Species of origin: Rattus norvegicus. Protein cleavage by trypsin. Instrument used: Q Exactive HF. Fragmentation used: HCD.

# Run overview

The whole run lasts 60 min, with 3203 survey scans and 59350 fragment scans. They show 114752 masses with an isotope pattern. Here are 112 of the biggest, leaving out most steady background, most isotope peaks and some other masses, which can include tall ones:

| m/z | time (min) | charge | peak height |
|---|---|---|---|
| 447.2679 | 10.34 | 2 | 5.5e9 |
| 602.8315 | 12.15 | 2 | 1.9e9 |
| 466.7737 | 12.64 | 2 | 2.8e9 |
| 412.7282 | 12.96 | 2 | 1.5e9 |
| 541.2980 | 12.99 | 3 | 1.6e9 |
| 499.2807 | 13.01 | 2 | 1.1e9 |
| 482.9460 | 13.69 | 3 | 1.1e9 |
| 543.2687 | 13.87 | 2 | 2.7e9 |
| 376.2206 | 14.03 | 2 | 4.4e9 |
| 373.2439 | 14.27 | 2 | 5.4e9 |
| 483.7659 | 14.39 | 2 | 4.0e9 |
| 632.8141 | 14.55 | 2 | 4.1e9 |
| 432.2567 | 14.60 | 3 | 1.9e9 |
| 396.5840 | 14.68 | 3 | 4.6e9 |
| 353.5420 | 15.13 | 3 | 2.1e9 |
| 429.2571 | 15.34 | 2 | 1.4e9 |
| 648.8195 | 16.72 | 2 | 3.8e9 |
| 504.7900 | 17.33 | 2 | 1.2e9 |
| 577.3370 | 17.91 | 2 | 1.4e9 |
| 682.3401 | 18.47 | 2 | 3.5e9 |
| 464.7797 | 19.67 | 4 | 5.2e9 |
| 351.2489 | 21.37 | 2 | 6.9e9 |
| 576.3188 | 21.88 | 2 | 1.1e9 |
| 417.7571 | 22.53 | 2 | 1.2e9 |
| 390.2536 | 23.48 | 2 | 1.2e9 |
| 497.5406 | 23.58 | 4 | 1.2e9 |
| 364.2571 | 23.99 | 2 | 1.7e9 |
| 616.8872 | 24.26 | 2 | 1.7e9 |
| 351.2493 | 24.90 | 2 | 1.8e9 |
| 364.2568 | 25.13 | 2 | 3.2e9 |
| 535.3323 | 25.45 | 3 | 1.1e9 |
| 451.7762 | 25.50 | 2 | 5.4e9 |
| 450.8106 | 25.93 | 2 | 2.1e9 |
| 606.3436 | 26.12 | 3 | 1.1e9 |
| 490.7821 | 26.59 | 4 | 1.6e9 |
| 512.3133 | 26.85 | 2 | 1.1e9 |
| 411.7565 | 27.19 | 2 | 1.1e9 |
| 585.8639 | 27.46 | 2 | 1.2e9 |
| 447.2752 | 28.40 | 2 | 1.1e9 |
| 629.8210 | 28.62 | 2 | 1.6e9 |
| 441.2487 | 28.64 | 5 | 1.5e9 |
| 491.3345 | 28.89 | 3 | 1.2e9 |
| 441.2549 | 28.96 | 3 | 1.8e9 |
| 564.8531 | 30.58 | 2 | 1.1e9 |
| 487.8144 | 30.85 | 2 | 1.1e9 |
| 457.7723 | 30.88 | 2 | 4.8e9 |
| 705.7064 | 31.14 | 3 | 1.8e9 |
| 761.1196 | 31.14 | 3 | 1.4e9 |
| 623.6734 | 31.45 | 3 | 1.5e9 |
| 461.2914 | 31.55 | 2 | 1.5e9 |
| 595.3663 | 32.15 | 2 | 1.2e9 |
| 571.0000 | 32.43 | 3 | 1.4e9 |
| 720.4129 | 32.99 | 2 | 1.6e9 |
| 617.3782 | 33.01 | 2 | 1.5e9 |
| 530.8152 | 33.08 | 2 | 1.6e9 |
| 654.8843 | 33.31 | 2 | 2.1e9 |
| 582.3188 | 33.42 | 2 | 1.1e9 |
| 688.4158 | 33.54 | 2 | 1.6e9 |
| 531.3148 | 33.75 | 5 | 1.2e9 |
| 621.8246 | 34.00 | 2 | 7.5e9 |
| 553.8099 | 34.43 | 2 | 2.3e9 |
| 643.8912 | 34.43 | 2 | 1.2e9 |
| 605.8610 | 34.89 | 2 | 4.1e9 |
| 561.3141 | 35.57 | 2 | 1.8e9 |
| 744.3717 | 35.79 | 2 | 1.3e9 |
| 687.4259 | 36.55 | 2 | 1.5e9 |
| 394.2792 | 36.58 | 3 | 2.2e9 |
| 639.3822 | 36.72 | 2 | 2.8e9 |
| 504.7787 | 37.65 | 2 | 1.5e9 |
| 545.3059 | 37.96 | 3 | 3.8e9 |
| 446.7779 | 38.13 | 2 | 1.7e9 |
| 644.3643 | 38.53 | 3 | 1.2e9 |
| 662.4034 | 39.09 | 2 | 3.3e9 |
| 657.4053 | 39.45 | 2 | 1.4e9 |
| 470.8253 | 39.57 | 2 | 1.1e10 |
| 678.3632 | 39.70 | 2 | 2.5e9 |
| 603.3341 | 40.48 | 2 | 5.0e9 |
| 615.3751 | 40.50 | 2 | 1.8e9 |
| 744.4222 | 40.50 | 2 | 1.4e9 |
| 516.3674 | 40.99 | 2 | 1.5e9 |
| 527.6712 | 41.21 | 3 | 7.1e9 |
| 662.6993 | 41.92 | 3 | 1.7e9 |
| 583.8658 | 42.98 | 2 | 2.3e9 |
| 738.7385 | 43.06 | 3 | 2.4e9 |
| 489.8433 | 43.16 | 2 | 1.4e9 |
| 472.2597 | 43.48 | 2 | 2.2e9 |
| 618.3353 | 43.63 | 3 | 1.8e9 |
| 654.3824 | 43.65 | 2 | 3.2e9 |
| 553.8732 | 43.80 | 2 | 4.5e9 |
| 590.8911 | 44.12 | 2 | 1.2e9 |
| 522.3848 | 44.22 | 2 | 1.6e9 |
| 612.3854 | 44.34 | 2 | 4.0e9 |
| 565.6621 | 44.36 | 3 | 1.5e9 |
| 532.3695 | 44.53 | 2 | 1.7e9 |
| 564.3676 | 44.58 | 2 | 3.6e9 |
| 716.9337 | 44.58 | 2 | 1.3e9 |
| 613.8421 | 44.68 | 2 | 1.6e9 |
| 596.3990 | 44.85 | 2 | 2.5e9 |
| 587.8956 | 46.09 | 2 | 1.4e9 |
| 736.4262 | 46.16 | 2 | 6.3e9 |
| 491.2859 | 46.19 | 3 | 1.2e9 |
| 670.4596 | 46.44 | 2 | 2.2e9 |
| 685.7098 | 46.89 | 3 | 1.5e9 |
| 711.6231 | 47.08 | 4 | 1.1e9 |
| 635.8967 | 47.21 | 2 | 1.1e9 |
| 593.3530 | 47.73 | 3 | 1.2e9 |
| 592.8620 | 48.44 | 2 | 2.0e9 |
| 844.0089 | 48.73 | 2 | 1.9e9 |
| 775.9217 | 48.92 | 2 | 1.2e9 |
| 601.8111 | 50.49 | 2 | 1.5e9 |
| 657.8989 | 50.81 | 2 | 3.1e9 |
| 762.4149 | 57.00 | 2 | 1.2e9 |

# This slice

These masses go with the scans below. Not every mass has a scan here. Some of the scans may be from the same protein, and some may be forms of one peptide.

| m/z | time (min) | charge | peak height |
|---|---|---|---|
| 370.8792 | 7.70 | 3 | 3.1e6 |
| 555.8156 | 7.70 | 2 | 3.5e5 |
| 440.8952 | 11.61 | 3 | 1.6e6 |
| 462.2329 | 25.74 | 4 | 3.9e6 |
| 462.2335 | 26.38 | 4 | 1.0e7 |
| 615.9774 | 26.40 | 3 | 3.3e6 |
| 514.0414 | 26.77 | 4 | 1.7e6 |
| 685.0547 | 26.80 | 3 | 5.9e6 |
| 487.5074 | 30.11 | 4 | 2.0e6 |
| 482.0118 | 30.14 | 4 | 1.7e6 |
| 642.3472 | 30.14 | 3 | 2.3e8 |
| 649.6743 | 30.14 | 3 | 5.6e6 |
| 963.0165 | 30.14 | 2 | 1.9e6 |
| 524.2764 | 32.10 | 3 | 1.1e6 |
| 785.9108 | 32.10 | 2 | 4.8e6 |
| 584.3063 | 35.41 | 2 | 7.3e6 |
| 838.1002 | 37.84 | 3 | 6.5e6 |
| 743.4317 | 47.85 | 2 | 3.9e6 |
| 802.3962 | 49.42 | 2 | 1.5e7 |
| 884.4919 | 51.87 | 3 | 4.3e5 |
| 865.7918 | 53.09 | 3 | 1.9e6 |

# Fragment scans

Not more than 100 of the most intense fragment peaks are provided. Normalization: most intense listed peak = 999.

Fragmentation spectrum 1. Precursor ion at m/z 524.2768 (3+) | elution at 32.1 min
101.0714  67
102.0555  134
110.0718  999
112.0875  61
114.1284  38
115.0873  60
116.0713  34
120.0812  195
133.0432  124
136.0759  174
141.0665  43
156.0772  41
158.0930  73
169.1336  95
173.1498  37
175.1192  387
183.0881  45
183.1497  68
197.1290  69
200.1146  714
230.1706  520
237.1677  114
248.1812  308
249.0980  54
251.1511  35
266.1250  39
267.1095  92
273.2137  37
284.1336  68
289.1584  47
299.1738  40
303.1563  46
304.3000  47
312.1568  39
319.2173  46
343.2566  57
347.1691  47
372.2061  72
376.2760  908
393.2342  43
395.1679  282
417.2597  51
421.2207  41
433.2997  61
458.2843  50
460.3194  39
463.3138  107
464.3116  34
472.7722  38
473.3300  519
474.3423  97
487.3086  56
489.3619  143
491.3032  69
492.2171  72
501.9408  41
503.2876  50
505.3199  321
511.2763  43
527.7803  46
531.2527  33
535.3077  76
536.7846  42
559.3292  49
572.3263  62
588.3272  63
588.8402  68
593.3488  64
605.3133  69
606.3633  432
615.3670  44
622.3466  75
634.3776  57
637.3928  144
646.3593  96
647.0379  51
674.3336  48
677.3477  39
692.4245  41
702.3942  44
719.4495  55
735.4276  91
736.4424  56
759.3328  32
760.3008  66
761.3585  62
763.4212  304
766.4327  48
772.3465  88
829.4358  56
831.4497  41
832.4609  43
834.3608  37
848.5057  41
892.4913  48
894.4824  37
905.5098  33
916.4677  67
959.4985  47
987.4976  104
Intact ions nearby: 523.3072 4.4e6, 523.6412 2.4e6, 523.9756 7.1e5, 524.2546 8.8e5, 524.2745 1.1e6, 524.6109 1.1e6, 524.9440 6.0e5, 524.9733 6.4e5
Peptide: (ac)-SHQPLSC(cam)LTEK(tmt), confident
Source protein: Optineurin (Optn, Q8R5M4)
Assigned peaks:
110.0718  Imm-H
376.2760  y1+
230.1706  cleaved tag
606.3633  y3+
505.3199  y2+
395.1679  b3+
102.0555  a1+
133.0432  Imm-C(cam)
267.1095  b2+
492.2171  b4+
101.0714  Imm-Q
487.3086  y2-H2O+
719.4495  y4+
249.0980  b2-H2O+
674.3336  b6-H2O+
303.1563  b5++
834.3608  b7-H2O+

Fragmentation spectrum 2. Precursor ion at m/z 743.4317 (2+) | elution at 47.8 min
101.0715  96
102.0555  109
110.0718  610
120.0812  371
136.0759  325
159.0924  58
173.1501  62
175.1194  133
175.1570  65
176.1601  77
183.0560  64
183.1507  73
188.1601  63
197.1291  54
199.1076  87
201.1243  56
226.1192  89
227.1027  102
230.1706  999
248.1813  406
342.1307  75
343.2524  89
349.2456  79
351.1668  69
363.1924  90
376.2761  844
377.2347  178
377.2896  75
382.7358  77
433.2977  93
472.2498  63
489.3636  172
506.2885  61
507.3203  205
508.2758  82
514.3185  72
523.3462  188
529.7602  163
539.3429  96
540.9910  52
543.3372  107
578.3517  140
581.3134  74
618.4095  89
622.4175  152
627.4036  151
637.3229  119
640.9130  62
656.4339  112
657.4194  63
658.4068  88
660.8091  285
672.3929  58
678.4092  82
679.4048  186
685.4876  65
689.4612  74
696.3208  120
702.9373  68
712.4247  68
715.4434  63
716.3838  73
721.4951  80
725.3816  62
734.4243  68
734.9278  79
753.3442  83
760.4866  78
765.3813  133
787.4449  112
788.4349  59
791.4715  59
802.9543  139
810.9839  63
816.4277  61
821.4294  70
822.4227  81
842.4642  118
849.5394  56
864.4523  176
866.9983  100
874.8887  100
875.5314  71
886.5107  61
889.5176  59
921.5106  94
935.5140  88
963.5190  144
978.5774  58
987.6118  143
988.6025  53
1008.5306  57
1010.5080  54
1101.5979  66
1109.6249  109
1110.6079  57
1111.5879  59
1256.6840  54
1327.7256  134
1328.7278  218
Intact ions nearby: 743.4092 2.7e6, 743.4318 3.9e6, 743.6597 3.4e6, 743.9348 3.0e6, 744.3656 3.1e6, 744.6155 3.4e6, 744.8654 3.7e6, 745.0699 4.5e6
Peptide: (tmt)-FMEQVVFK(tmt), confident
Source protein: a variant or close relative of Actin-related protein 3 (Actr3, Q4V7C7)
Assigned peaks:
230.1706  cleaved tag
376.2761  y1+
120.0812  Imm-F
523.3462  y2+
377.2347  b1+
864.4523  b5+
622.4175  y3+
963.5190  b6+
765.3813  b4+
637.3229  b3+
102.0555  Imm-E
1109.6249  y7+
101.0715  Imm-Q
508.2758  b2+
349.2456  a1+
734.9278  precursor-NH3++
734.4243  precursor-H2O++
978.5774  y6+
849.5394  y5+
Probable co-eluting peptide: (tmt)-GSVHDFADFDANQDAEALYTAMK(tmt), charge 4, m/z 744.36; its peaks: y2+ 507.3203, y3+ 578.3517, y4+ 679.4048, b5+ 725.3816, y5+ 842.4642

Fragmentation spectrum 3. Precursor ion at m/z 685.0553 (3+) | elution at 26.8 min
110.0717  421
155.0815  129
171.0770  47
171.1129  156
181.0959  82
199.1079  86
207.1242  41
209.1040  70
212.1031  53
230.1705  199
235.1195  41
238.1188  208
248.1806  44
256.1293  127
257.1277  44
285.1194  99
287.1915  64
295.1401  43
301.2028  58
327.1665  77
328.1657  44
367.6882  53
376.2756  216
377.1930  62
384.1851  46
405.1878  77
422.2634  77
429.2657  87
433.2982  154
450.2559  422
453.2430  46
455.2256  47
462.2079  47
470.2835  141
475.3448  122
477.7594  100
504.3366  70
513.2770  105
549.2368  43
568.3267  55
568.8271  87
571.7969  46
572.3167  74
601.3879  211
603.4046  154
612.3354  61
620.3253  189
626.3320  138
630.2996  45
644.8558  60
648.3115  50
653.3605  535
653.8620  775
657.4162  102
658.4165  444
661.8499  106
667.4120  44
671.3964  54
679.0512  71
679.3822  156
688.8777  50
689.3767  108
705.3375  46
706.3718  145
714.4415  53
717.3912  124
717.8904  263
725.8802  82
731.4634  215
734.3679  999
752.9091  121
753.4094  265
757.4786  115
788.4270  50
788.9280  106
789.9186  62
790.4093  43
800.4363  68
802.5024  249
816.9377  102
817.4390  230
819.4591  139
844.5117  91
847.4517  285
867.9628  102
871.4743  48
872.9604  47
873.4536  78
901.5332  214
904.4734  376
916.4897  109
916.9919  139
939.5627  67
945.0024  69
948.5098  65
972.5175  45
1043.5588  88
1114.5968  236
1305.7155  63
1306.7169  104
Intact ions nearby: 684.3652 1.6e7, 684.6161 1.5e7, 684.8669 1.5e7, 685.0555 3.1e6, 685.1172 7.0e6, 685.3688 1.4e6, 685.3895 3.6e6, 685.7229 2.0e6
Peptide: (tmt)-AQLEEATAAHAQQVK(tmt), confident
Source protein: Ciliary rootlet coiled-coil, rootletin (Crocc, A0A8I5ZM97)
Assigned peaks:
110.0717  Imm-H
802.5024  y5+
1114.5968  b9+
376.2756  y1+
731.4634  y4+
230.1705  cleaved tag
679.3822  precursor-NH3+++
603.4046  y3+
470.2835  y6++
626.3320  b10++
475.3448  y2+
661.8499  b11++
1043.5588  b8+
429.2657  b2+
725.8802  b12++
679.0512  precursor-H2O+++
800.4363  b5+
939.5627  y6+
671.3964  b4+
714.4415  y4-NH3+
871.4743  b6+
972.5175  b7+

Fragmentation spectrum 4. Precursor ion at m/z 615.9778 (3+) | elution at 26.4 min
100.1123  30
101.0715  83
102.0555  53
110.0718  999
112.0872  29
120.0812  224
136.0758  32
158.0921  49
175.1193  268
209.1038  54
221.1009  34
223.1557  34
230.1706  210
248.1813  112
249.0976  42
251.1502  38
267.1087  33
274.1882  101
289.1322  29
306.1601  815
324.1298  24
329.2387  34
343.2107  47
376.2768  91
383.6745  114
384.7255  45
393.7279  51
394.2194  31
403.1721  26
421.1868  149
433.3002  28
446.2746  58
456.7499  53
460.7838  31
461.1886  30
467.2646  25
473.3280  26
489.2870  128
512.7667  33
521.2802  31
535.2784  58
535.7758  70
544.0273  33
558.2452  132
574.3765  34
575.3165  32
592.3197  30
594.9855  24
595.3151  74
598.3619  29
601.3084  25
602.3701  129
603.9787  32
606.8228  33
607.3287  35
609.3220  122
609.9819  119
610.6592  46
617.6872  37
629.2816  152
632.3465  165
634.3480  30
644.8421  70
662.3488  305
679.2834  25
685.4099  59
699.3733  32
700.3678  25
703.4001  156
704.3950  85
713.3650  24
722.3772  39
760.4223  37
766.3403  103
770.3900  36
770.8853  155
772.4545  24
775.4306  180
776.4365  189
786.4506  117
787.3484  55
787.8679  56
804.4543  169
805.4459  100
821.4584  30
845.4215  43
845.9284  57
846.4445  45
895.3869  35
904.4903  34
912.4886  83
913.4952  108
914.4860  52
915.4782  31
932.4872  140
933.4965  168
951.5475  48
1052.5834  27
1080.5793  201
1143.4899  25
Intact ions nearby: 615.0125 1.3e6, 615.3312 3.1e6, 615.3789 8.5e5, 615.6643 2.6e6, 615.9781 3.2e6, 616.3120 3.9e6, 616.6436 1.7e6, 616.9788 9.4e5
Peptide: (tmt)-TGTITTFEHAHN(deam)MR, confident
Source protein: Elongation factor 2 (Eef2, P05197)
Assigned peaks:
110.0718  Imm-H
306.1601  y2+
175.1193  y1+
120.0812  Imm-F
230.1706  cleaved tag
1080.5793  b8+
770.8853  b12++
629.2816  y5+
421.1868  y3+
558.2452  y4+
602.3701  b4+
489.2870  b3+
609.3220  b9++
786.4506  b6-H2O+
383.6745  y6++
766.3403  y6+
644.8421  b10++
685.4099  b5-H2O+
209.1038  int. HA
102.0555  Imm-E
158.0921  y1-NH3+
249.0976  int. EH-H2O
895.3869  y7+
574.3765  a4+
267.1087  int. EH
461.1886  int. HAHN(deam)
289.1322  y2-NH3+
112.0872  Imm-R-NH3
1052.5834  a8+
1143.4899  y9+
713.3650  b11++
324.1298  int. AHN(deam)

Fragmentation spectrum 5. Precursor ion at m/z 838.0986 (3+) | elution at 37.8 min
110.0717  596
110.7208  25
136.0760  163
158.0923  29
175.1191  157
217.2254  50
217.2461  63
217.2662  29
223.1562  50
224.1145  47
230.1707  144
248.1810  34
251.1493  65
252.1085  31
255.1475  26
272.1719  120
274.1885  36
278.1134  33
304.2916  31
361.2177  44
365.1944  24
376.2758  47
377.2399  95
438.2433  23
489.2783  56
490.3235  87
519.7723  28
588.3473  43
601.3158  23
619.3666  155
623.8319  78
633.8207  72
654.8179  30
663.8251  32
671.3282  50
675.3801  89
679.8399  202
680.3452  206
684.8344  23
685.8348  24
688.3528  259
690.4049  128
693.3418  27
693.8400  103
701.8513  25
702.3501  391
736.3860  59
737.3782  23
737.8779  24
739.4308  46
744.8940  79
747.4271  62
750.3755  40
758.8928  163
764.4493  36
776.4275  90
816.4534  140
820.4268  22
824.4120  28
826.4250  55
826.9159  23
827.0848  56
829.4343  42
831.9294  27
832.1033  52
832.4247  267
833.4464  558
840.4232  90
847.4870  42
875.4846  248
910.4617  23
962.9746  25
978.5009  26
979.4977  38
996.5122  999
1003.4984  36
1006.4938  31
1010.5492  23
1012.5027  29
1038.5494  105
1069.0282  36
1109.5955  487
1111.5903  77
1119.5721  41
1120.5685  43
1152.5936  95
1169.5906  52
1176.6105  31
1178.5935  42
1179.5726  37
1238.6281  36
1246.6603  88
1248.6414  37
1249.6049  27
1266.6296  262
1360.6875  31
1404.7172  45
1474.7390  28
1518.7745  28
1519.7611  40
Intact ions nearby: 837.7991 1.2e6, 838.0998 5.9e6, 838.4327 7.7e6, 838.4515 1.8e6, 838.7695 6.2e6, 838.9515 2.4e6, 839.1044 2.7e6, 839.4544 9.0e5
Peptide: (tmt)-FIEAGQYNNHLYGTSVQSVR, confident
Source protein: Disks large homolog 1 (Dlg1, Q62696)
Assigned peaks:
996.5122  y9+
110.0717  Imm-H
833.4464  y8+
1109.5955  y10+
702.3501  b10++
832.4247  precursor-NH3+++
1266.6296  b9+
875.4846  b6+
136.0760  Imm-Y
758.8928  b11++
175.1191  y1+
619.3666  b3+
230.1707  cleaved tag
690.4049  b4+
1038.5494  b7+
693.8400  b10-NH3++
377.2399  b1+
1152.5936  b8+
776.4275  y7+
840.4232  b12++
675.3801  y6+
1246.6603  y11+
490.3235  b2+
623.8319  y11++
251.1493  int. HL
747.4271  b5+
489.2783  y4+
1169.5906  b19++
832.1033  precursor-H2O+++
223.1562  int. HL-CO
224.1145  int. NH-CO
361.2177  y3+
588.3473  y5+
847.4870  a6+
750.3755  b11-NH3++
1003.4984  b16-H2O++
274.1885  y2+
278.1134  int. YN
252.1085  int. NH
1360.6875  y12+
158.0923  y1-NH3+
1012.5027  b16++
1474.7390  y13+
1249.6049  b9-NH3+
693.3418  b10-H2O++
978.5009  y9-H2O+
962.9746  b15++
365.1944  int. NHL
737.8779  y13++
910.4617  b14-H2O++
1010.5492  a7+

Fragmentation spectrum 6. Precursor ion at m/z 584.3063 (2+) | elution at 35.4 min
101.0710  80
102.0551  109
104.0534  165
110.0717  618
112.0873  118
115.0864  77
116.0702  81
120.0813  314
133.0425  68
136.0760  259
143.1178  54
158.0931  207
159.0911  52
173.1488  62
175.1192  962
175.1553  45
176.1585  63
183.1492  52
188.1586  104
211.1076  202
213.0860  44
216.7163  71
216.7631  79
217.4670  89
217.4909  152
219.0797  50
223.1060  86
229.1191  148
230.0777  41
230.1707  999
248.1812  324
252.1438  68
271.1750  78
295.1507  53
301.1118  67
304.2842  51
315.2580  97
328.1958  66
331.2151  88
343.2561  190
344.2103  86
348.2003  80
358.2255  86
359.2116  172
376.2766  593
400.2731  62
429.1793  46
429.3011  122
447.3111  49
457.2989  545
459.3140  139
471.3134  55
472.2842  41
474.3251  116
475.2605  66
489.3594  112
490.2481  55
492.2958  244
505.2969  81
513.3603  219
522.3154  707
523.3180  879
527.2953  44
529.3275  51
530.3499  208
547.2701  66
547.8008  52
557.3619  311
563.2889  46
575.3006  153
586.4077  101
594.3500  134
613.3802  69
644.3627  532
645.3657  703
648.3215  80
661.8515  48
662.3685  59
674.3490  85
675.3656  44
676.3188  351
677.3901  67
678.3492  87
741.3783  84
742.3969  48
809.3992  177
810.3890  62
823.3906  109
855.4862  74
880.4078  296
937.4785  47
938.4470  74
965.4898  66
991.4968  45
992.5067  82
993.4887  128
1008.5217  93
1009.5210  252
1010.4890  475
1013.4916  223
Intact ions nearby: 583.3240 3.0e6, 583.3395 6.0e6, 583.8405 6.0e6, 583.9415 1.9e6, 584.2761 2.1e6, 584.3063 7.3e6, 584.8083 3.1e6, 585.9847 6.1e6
Peptide: (tmt)-EMGEFGLR, confident
Source protein: Retinal dehydrogenase 2 (Aldh1a2, Q63639)
Assigned peaks:
230.1707  cleaved tag
175.1192  y1+
676.3188  b4+
120.0813  Imm-F
880.4078  b6+
492.2958  y4+
158.0931  y1-NH3+
809.3992  y7+
359.2116  b1+
104.0534  Imm-M
575.3006  precursor-H2O++
993.4887  b7+
112.0873  Imm-R-NH3
823.3906  b5+
102.0551  Imm-E
331.2151  a1+
678.3492  y6+
648.3215  a4+
271.1750  y2-NH3+
475.2605  y4-NH3+
328.1958  y3-NH3+
547.2701  b3+
490.2481  b2+

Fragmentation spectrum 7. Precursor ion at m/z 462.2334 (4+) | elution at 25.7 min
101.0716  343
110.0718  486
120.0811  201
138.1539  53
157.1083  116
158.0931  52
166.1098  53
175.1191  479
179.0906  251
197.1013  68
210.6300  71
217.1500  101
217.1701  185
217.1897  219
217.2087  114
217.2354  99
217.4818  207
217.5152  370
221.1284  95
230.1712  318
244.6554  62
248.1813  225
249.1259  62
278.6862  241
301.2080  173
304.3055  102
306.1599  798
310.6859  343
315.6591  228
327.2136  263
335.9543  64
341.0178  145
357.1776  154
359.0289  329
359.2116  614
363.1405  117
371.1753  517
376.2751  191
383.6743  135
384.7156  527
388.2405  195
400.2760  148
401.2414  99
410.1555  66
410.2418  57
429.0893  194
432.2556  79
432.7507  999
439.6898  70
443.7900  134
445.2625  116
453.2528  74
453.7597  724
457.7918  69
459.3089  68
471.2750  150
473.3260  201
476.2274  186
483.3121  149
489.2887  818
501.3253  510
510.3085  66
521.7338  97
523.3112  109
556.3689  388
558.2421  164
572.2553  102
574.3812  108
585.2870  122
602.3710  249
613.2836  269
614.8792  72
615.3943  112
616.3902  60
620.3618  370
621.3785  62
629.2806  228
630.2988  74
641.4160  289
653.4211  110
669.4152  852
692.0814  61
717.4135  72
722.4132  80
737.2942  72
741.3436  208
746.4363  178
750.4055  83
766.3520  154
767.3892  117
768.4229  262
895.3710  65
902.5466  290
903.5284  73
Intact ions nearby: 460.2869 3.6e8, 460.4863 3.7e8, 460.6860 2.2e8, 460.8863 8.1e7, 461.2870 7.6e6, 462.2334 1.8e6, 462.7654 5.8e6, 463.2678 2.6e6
The same neutral mass as scan 4, in a different charge state. Shared peaks include that scan's b3+, b4+, y1+, y2+, y4+, y5+, y6+ and y6++.
Peptide: (tmt)-TGTITTFEHAHN(deam)MR, confident
Source protein: Elongation factor 2 (Eef2, P05197)
Assigned peaks:
489.2887  b3+
306.1599  y2+
110.0718  Imm-H
175.1191  y1+
230.1712  cleaved tag
602.3710  b4+
629.2806  y5+
120.0811  Imm-F
388.2405  b2+
558.2421  y4+
766.3520  y6+
471.2750  b3-H2O+
383.6743  y6++
157.1083  y1-H2O+
574.3812  a4+
572.2553  y9++
521.7338  y8++
158.0931  y1-NH3+

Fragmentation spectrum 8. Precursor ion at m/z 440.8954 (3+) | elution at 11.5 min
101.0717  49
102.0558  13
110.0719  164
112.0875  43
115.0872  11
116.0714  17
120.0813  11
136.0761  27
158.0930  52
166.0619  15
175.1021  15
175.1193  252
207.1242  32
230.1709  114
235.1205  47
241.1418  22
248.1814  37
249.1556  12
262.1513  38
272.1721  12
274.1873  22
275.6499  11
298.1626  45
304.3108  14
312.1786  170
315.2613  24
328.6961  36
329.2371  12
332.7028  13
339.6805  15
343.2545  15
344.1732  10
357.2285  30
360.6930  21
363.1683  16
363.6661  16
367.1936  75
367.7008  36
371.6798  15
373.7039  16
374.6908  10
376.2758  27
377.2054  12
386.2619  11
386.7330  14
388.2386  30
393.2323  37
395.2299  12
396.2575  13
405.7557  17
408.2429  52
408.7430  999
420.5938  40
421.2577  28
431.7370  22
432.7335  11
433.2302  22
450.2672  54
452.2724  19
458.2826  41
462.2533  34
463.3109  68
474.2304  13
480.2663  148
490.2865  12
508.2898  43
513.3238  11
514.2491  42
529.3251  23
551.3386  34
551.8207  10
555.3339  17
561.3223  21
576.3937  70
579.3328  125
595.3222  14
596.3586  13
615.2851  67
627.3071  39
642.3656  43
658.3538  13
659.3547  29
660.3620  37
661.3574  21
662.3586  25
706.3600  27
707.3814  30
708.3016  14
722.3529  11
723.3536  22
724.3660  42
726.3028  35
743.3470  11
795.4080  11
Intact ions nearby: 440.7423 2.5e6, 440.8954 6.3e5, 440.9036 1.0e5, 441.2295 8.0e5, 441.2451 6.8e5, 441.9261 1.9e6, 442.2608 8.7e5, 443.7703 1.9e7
Peptide: (tmt)-HNNM(ox)ASFVR, confident
Source protein: Heat shock transcription factor 1 (Hsf1, A0A8I5Y5J6)
Assigned peaks:
175.1193  y1+
110.0719  Imm-H
579.3328  y5+
230.1709  cleaved tag
158.0930  y1-NH3+
298.1626  b3++
508.2898  y4+
112.0875  Imm-R-NH3
421.2577  y3+
274.1873  y2+
241.1418  b2++
561.3223  y5-H2O+
363.1683  b4-NH3++
371.6798  b4++
595.3222  b3+
490.2865  y4-H2O+
120.0813  Imm-F

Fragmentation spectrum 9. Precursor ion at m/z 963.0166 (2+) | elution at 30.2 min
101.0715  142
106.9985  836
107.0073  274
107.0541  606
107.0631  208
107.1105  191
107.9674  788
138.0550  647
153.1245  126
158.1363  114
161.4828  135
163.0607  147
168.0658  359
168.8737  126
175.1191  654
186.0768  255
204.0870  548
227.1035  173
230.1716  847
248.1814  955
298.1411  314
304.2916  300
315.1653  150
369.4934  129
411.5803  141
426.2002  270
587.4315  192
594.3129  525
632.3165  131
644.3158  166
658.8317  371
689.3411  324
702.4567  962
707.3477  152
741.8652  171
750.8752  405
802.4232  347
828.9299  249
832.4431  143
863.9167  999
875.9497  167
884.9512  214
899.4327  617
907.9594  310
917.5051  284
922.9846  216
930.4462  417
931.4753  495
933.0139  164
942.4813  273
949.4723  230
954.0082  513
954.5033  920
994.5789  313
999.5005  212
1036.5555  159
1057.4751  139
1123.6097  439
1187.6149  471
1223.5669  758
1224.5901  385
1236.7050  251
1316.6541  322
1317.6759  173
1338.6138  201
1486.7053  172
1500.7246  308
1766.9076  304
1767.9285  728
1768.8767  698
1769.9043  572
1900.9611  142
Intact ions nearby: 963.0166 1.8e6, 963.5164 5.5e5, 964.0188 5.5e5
Peptide: (tmt)-K(tmt)DYEEIGPSIC(cam)R, confident
Source protein: Actin-related protein 3 (Actr3, Q4V7C7)
Assigned peaks:
702.4567  b2+
954.5033  precursor-NH3++
230.1716  cleaved tag
1223.5669  y10+
175.1191  y1+
954.0082  precursor-H2O++
931.4753  y8+
1123.6097  b5+
802.4232  y7+
689.3411  y6+
994.5789  b4+
1236.7050  b6+
1338.6138  y11+
587.4315  b1+
875.9497  b11++
632.3165  y5+

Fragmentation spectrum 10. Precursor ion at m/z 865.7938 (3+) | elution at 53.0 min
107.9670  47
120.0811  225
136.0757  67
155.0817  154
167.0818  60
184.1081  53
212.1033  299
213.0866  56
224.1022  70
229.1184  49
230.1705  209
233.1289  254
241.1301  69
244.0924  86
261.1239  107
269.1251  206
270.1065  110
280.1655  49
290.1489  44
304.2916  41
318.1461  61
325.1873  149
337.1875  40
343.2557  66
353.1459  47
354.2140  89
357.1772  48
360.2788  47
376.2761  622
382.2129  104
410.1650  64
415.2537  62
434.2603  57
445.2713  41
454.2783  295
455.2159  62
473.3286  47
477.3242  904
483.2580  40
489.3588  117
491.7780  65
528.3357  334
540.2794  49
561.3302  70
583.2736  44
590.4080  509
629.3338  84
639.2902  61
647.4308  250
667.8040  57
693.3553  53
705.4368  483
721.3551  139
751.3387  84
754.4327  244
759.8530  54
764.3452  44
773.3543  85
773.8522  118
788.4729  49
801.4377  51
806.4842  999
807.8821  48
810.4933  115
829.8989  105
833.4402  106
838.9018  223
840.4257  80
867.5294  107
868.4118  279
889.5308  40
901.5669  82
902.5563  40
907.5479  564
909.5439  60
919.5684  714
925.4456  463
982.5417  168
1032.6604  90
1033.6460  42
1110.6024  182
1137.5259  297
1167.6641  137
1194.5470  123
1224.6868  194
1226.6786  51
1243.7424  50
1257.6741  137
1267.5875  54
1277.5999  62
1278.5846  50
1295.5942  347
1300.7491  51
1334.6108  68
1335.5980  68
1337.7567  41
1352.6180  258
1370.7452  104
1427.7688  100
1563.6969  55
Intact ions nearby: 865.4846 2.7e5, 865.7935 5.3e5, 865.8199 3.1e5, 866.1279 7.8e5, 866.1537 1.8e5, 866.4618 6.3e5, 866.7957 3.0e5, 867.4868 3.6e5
Peptide: (tmt)-IW(diox)C(cam)FGPDGTGPNILTDITK(tmt), probable
Source protein: Elongation factor 2 (Eef2, P05197)
Assigned peaks:
806.4842  y5+
477.3242  y2+
919.5684  y6+
376.2761  y1+
590.4080  y3+
705.4368  y4+
925.4456  b5+
1295.5942  b9+
212.1033  int. PN
1137.5259  b7+
1352.6180  b10+
120.0811  Imm-F
230.1705  cleaved tag
269.1251  int. GPN
155.0817  int. GP
325.1873  int. PNI
721.3551  b3+
1194.5470  b8+
270.1065  int. GPD
1032.6604  y7+
561.3302  b2+
1334.6108  b10-H2O+
343.2557  b1+
213.0866  int. PD
693.3553  a3+
184.1081  int. PN-CO
1243.7424  y9+
229.1184  int. DI
788.4729  y5-H2O+

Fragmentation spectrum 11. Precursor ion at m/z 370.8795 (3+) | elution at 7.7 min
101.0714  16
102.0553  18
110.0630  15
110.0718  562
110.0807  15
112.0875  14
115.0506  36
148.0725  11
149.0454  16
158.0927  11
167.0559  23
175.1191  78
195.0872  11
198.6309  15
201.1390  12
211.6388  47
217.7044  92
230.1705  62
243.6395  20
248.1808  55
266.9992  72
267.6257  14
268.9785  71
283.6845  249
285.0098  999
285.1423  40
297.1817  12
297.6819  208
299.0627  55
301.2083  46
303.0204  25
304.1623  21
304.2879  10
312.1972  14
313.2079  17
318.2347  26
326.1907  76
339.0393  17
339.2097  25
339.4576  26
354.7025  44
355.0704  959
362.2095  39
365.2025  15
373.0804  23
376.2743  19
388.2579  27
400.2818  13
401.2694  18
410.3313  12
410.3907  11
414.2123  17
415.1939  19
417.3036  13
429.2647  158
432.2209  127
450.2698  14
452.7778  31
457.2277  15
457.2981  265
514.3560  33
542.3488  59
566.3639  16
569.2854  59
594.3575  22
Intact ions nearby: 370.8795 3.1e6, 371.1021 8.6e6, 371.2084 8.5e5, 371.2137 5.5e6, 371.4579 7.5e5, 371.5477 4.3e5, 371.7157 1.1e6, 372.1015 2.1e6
Peptide: (tmt)-AQLHQER, probable; or (tmt)-AQIHQER, unlikely
I/L variants: identical fragment masses.
Source protein: Ciliary rootlet coiled-coil, rootletin (Crocc, A0A8I5ZM97)
Assigned peaks, taking the likeliest candidate:
110.0718  Imm-H
429.2647  b2+
432.2209  y3+
175.1191  y1+
230.1705  cleaved tag
569.2854  y4+
542.3488  b3+
301.2083  b1+
285.1423  y4++
514.3560  a3+
304.1623  y2+
415.1939  y3-NH3+
401.2694  a2+
102.0553  Imm-E
414.2123  y3-H2O+
101.0714  Imm-Q
365.2025  precursor-NH3+++
112.0875  Imm-R-NH3
158.0927  y1-NH3+

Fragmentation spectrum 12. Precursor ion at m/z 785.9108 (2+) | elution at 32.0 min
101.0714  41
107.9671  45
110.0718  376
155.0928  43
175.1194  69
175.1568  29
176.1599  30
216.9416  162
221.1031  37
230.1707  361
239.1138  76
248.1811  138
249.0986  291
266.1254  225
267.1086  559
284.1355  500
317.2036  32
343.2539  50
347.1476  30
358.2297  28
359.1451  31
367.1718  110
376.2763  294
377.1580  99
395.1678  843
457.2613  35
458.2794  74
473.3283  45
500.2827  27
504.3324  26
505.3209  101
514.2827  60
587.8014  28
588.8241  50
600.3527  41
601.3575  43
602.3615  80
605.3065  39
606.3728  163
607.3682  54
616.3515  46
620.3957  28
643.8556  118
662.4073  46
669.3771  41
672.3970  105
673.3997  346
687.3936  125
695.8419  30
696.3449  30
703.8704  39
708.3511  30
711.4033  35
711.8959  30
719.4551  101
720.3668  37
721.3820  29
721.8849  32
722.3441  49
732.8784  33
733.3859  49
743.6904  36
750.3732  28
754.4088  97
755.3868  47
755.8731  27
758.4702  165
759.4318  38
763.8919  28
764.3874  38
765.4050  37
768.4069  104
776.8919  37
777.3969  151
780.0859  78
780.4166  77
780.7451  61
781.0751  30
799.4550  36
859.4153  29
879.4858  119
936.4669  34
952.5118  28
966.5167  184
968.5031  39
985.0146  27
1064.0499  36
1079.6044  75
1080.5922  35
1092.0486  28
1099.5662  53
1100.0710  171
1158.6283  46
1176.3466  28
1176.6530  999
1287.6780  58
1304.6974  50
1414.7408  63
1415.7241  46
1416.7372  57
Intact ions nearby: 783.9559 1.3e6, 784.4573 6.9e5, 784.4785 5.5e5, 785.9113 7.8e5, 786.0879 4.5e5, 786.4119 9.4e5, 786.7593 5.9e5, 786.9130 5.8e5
The same neutral mass as scan 1, at another charge and at about the same time. The peaks in common include that scan's b2+, b3+, y1+, y2+, y3+ and y4+.
Peptide: (ac)-SHQPLSC(cam)LTEK(tmt), confident
Source protein: Optineurin (Optn, Q8R5M4)
Assigned peaks:
1176.6530  y8+
395.1678  b3+
267.1086  b2+
110.0718  Imm-H
230.1707  cleaved tag
376.2763  y1+
249.0986  b2-H2O+
266.1254  int. HQ
966.5167  y6+
606.3728  y3+
777.3969  precursor-NH3++
879.4858  y5+
643.8556  y9-H2O++
367.1718  a3+
505.3209  y2+
719.4551  y4+
377.1580  b3-H2O+
239.1138  a2+
1079.6044  y7+
1287.6780  y9-NH3+
588.8241  y8++
1304.6974  y9+
1158.6283  y8-H2O+
101.0714  Imm-Q
605.3065  b5+
776.8919  precursor-H2O++
721.8849  y10++ isotope
721.3820  y10++

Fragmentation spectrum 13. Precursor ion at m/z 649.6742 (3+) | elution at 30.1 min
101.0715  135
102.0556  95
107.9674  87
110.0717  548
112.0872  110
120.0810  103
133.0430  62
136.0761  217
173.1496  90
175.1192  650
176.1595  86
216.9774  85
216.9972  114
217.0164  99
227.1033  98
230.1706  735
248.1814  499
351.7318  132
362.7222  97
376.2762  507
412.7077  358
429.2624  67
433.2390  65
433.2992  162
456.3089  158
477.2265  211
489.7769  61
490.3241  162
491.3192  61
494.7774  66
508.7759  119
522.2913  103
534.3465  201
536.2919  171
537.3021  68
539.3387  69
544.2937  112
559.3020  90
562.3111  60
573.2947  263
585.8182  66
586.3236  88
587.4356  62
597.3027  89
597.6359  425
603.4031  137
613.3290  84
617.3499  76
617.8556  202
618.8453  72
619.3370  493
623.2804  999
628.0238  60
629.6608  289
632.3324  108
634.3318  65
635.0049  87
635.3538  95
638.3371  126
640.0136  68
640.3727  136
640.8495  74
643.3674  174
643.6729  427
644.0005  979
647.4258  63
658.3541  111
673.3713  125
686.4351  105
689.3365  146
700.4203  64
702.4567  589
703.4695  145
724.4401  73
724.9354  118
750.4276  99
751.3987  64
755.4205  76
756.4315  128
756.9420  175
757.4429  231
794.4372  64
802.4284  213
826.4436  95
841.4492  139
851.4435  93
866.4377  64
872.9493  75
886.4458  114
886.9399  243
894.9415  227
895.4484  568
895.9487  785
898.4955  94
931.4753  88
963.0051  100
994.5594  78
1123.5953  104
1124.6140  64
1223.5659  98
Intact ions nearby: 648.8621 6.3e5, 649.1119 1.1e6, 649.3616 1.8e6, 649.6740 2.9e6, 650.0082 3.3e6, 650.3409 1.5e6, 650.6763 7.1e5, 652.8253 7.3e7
Against scan 9, this peptide measures about 21.98 Da heavier. Shared peaks include that scan's b1+, b2+, b4+, y1+, y6+ and y7+. Moved by the same mass, divided by the ion's charge: that scan's b11++ to 886.9399.
Peptide: (tmt)-K(tmt)DYEEIGPSIC(cam)R + a sodium ion in place of a proton (+21.982 Da) (site open), probable
Source protein: Actin-related protein 3 (Actr3, Q4V7C7)
Assigned peaks:
623.2804  y10++
644.0005  precursor-NH3+++
230.1706  cleaved tag
175.1192  y1+
702.4567  b2+
643.6729  precursor-H2O+++
573.2947  b5++
886.9399  b11++
136.0761  Imm-Y
802.4284  y7+
477.2265  y8++
689.3365  y6+
351.7318  b2++
658.3541  b7++
112.0872  Imm-R-NH3
102.0556  Imm-E
994.5594  b4+
133.0430  Imm-C(cam)
587.4356  b1+

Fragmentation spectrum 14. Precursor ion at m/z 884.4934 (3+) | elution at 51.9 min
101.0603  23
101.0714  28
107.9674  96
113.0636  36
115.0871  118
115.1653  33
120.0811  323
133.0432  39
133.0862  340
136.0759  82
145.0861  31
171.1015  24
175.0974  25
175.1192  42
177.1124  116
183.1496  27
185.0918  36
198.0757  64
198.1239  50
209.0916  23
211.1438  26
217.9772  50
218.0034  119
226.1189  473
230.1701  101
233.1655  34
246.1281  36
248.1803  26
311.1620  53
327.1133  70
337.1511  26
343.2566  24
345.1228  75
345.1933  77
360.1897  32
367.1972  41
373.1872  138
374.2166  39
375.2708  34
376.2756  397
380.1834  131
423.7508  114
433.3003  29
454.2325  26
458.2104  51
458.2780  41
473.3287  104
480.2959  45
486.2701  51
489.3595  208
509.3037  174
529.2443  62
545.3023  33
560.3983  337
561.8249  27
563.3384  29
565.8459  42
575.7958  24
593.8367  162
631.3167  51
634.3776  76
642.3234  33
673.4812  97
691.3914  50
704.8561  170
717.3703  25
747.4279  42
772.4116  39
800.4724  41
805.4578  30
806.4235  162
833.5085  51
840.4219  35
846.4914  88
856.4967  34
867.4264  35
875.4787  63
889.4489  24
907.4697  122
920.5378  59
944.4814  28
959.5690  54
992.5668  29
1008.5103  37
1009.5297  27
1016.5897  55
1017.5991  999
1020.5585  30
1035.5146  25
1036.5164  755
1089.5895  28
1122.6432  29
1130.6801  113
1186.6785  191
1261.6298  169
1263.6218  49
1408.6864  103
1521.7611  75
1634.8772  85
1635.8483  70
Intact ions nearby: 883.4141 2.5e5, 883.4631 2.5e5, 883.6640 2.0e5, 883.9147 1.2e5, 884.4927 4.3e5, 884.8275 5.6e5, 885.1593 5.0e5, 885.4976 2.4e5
Peptide: (tmt)-LGYAGN(deam)TEPQFIIPSC(cam)IAIK(tmt), confident
Source protein: Actin-related protein 3 (Actr3, Q4V7C7)
Assigned peaks:
1017.5991  y7+
1036.5164  b8+
226.1189  int. PQ
376.2756  y1+
560.3983  y3+
120.0811  Imm-F
489.3595  y2+
509.3037  y7++
1261.6298  b10+
806.4235  b6+
373.1872  int. PQF
907.4697  b7+
1130.6801  y8+
1408.6864  b11+
230.1701  cleaved tag
673.4812  y4+
1634.8772  b13+
136.0759  Imm-Y
634.3776  b4+
1521.7611  b12+
345.1228  int. PSC(cam)
327.1133  int. PSC(cam)-H2O
529.2443  int. PSC(cam)IA
920.5378  y6+
833.5085  y5+
486.2701  int. PQFI
198.1239  int. PQ-CO
691.3914  b5+
565.8459  y8++
133.0432  Imm-C(cam)
185.0918  int. PS
642.3234  int. PSC(cam)IAI
563.3384  b3+
101.0714  Imm-Q
1009.5297  y16++
183.1496  int. IP-CO
211.1438  int. IP
343.2566  b1+
889.4489  b7-H2O+

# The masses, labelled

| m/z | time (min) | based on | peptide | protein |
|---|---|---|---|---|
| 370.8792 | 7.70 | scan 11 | (tmt)-AQLHQER | Crocc |
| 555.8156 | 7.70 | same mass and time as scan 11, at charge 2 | (tmt)-AQLHQER | Crocc |
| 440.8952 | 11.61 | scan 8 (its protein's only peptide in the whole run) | (tmt)-HNNM(ox)ASFVR | Hsf1 (rests on one peptide) |
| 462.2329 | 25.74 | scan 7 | (tmt)-TGTITTFEHAHN(deam)MR | Eef2 |
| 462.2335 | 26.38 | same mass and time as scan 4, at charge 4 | (tmt)-TGTITTFEHAHN(deam)MR | Eef2 |
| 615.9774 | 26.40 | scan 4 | (tmt)-TGTITTFEHAHN(deam)MR | Eef2 |
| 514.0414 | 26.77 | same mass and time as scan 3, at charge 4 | (tmt)-AQLEEATAAHAQQVK(tmt) | Crocc |
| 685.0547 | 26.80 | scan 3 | (tmt)-AQLEEATAAHAQQVK(tmt) | Crocc |
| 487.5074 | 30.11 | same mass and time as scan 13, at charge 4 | (tmt)-K(tmt)DYEEIGPSIC(cam)R, carrying a sodium ion in place of a proton (+21.982 Da) at an undetermined site | Actr3 |
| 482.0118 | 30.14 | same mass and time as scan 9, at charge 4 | (tmt)-K(tmt)DYEEIGPSIC(cam)R | Actr3 |
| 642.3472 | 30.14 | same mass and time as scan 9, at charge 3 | (tmt)-K(tmt)DYEEIGPSIC(cam)R | Actr3 |
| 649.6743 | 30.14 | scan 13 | (tmt)-K(tmt)DYEEIGPSIC(cam)R, carrying a sodium ion in place of a proton (+21.982 Da) at an undetermined site | Actr3 |
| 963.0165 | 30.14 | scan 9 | (tmt)-K(tmt)DYEEIGPSIC(cam)R | Actr3 |
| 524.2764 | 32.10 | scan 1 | (ac)-SHQPLSC(cam)LTEK(tmt) | Optn |
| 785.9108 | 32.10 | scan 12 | (ac)-SHQPLSC(cam)LTEK(tmt) | Optn |
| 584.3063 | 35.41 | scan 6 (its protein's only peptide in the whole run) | (tmt)-EMGEFGLR | Aldh1a2 (rests on one peptide) |
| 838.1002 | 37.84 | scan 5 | (tmt)-FIEAGQYNNHLYGTSVQSVR | Dlg1 |
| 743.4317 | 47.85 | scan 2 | (tmt)-FMEQVVFK(tmt) | a variant or close relative of Actr3 |
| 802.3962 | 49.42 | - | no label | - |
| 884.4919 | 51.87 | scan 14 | (tmt)-LGYAGN(deam)TEPQFIIPSC(cam)IAIK(tmt) | Actr3 |
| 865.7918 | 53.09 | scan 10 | (tmt)-IW(diox)C(cam)FGPDGTGPNILTDITK(tmt) | Eef2 |

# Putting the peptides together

- Scans 2, 9, 13 and 14: 3 peptides of Actin-related protein 3 (Actr3, Q4V7C7) or of its close relatives.
- Scans 3 and 11: 2 peptides of Ciliary rootlet coiled-coil, rootletin (Crocc, A0A8I5ZM97). These scans cover residues 1124-1138 and 1964-1970 of its 1986 residues.
- Scans 4, 7 and 10: 2 peptides of Elongation factor 2 (Eef2, P05197). These scans cover residues 482-495 and 649-667 of its 858 residues.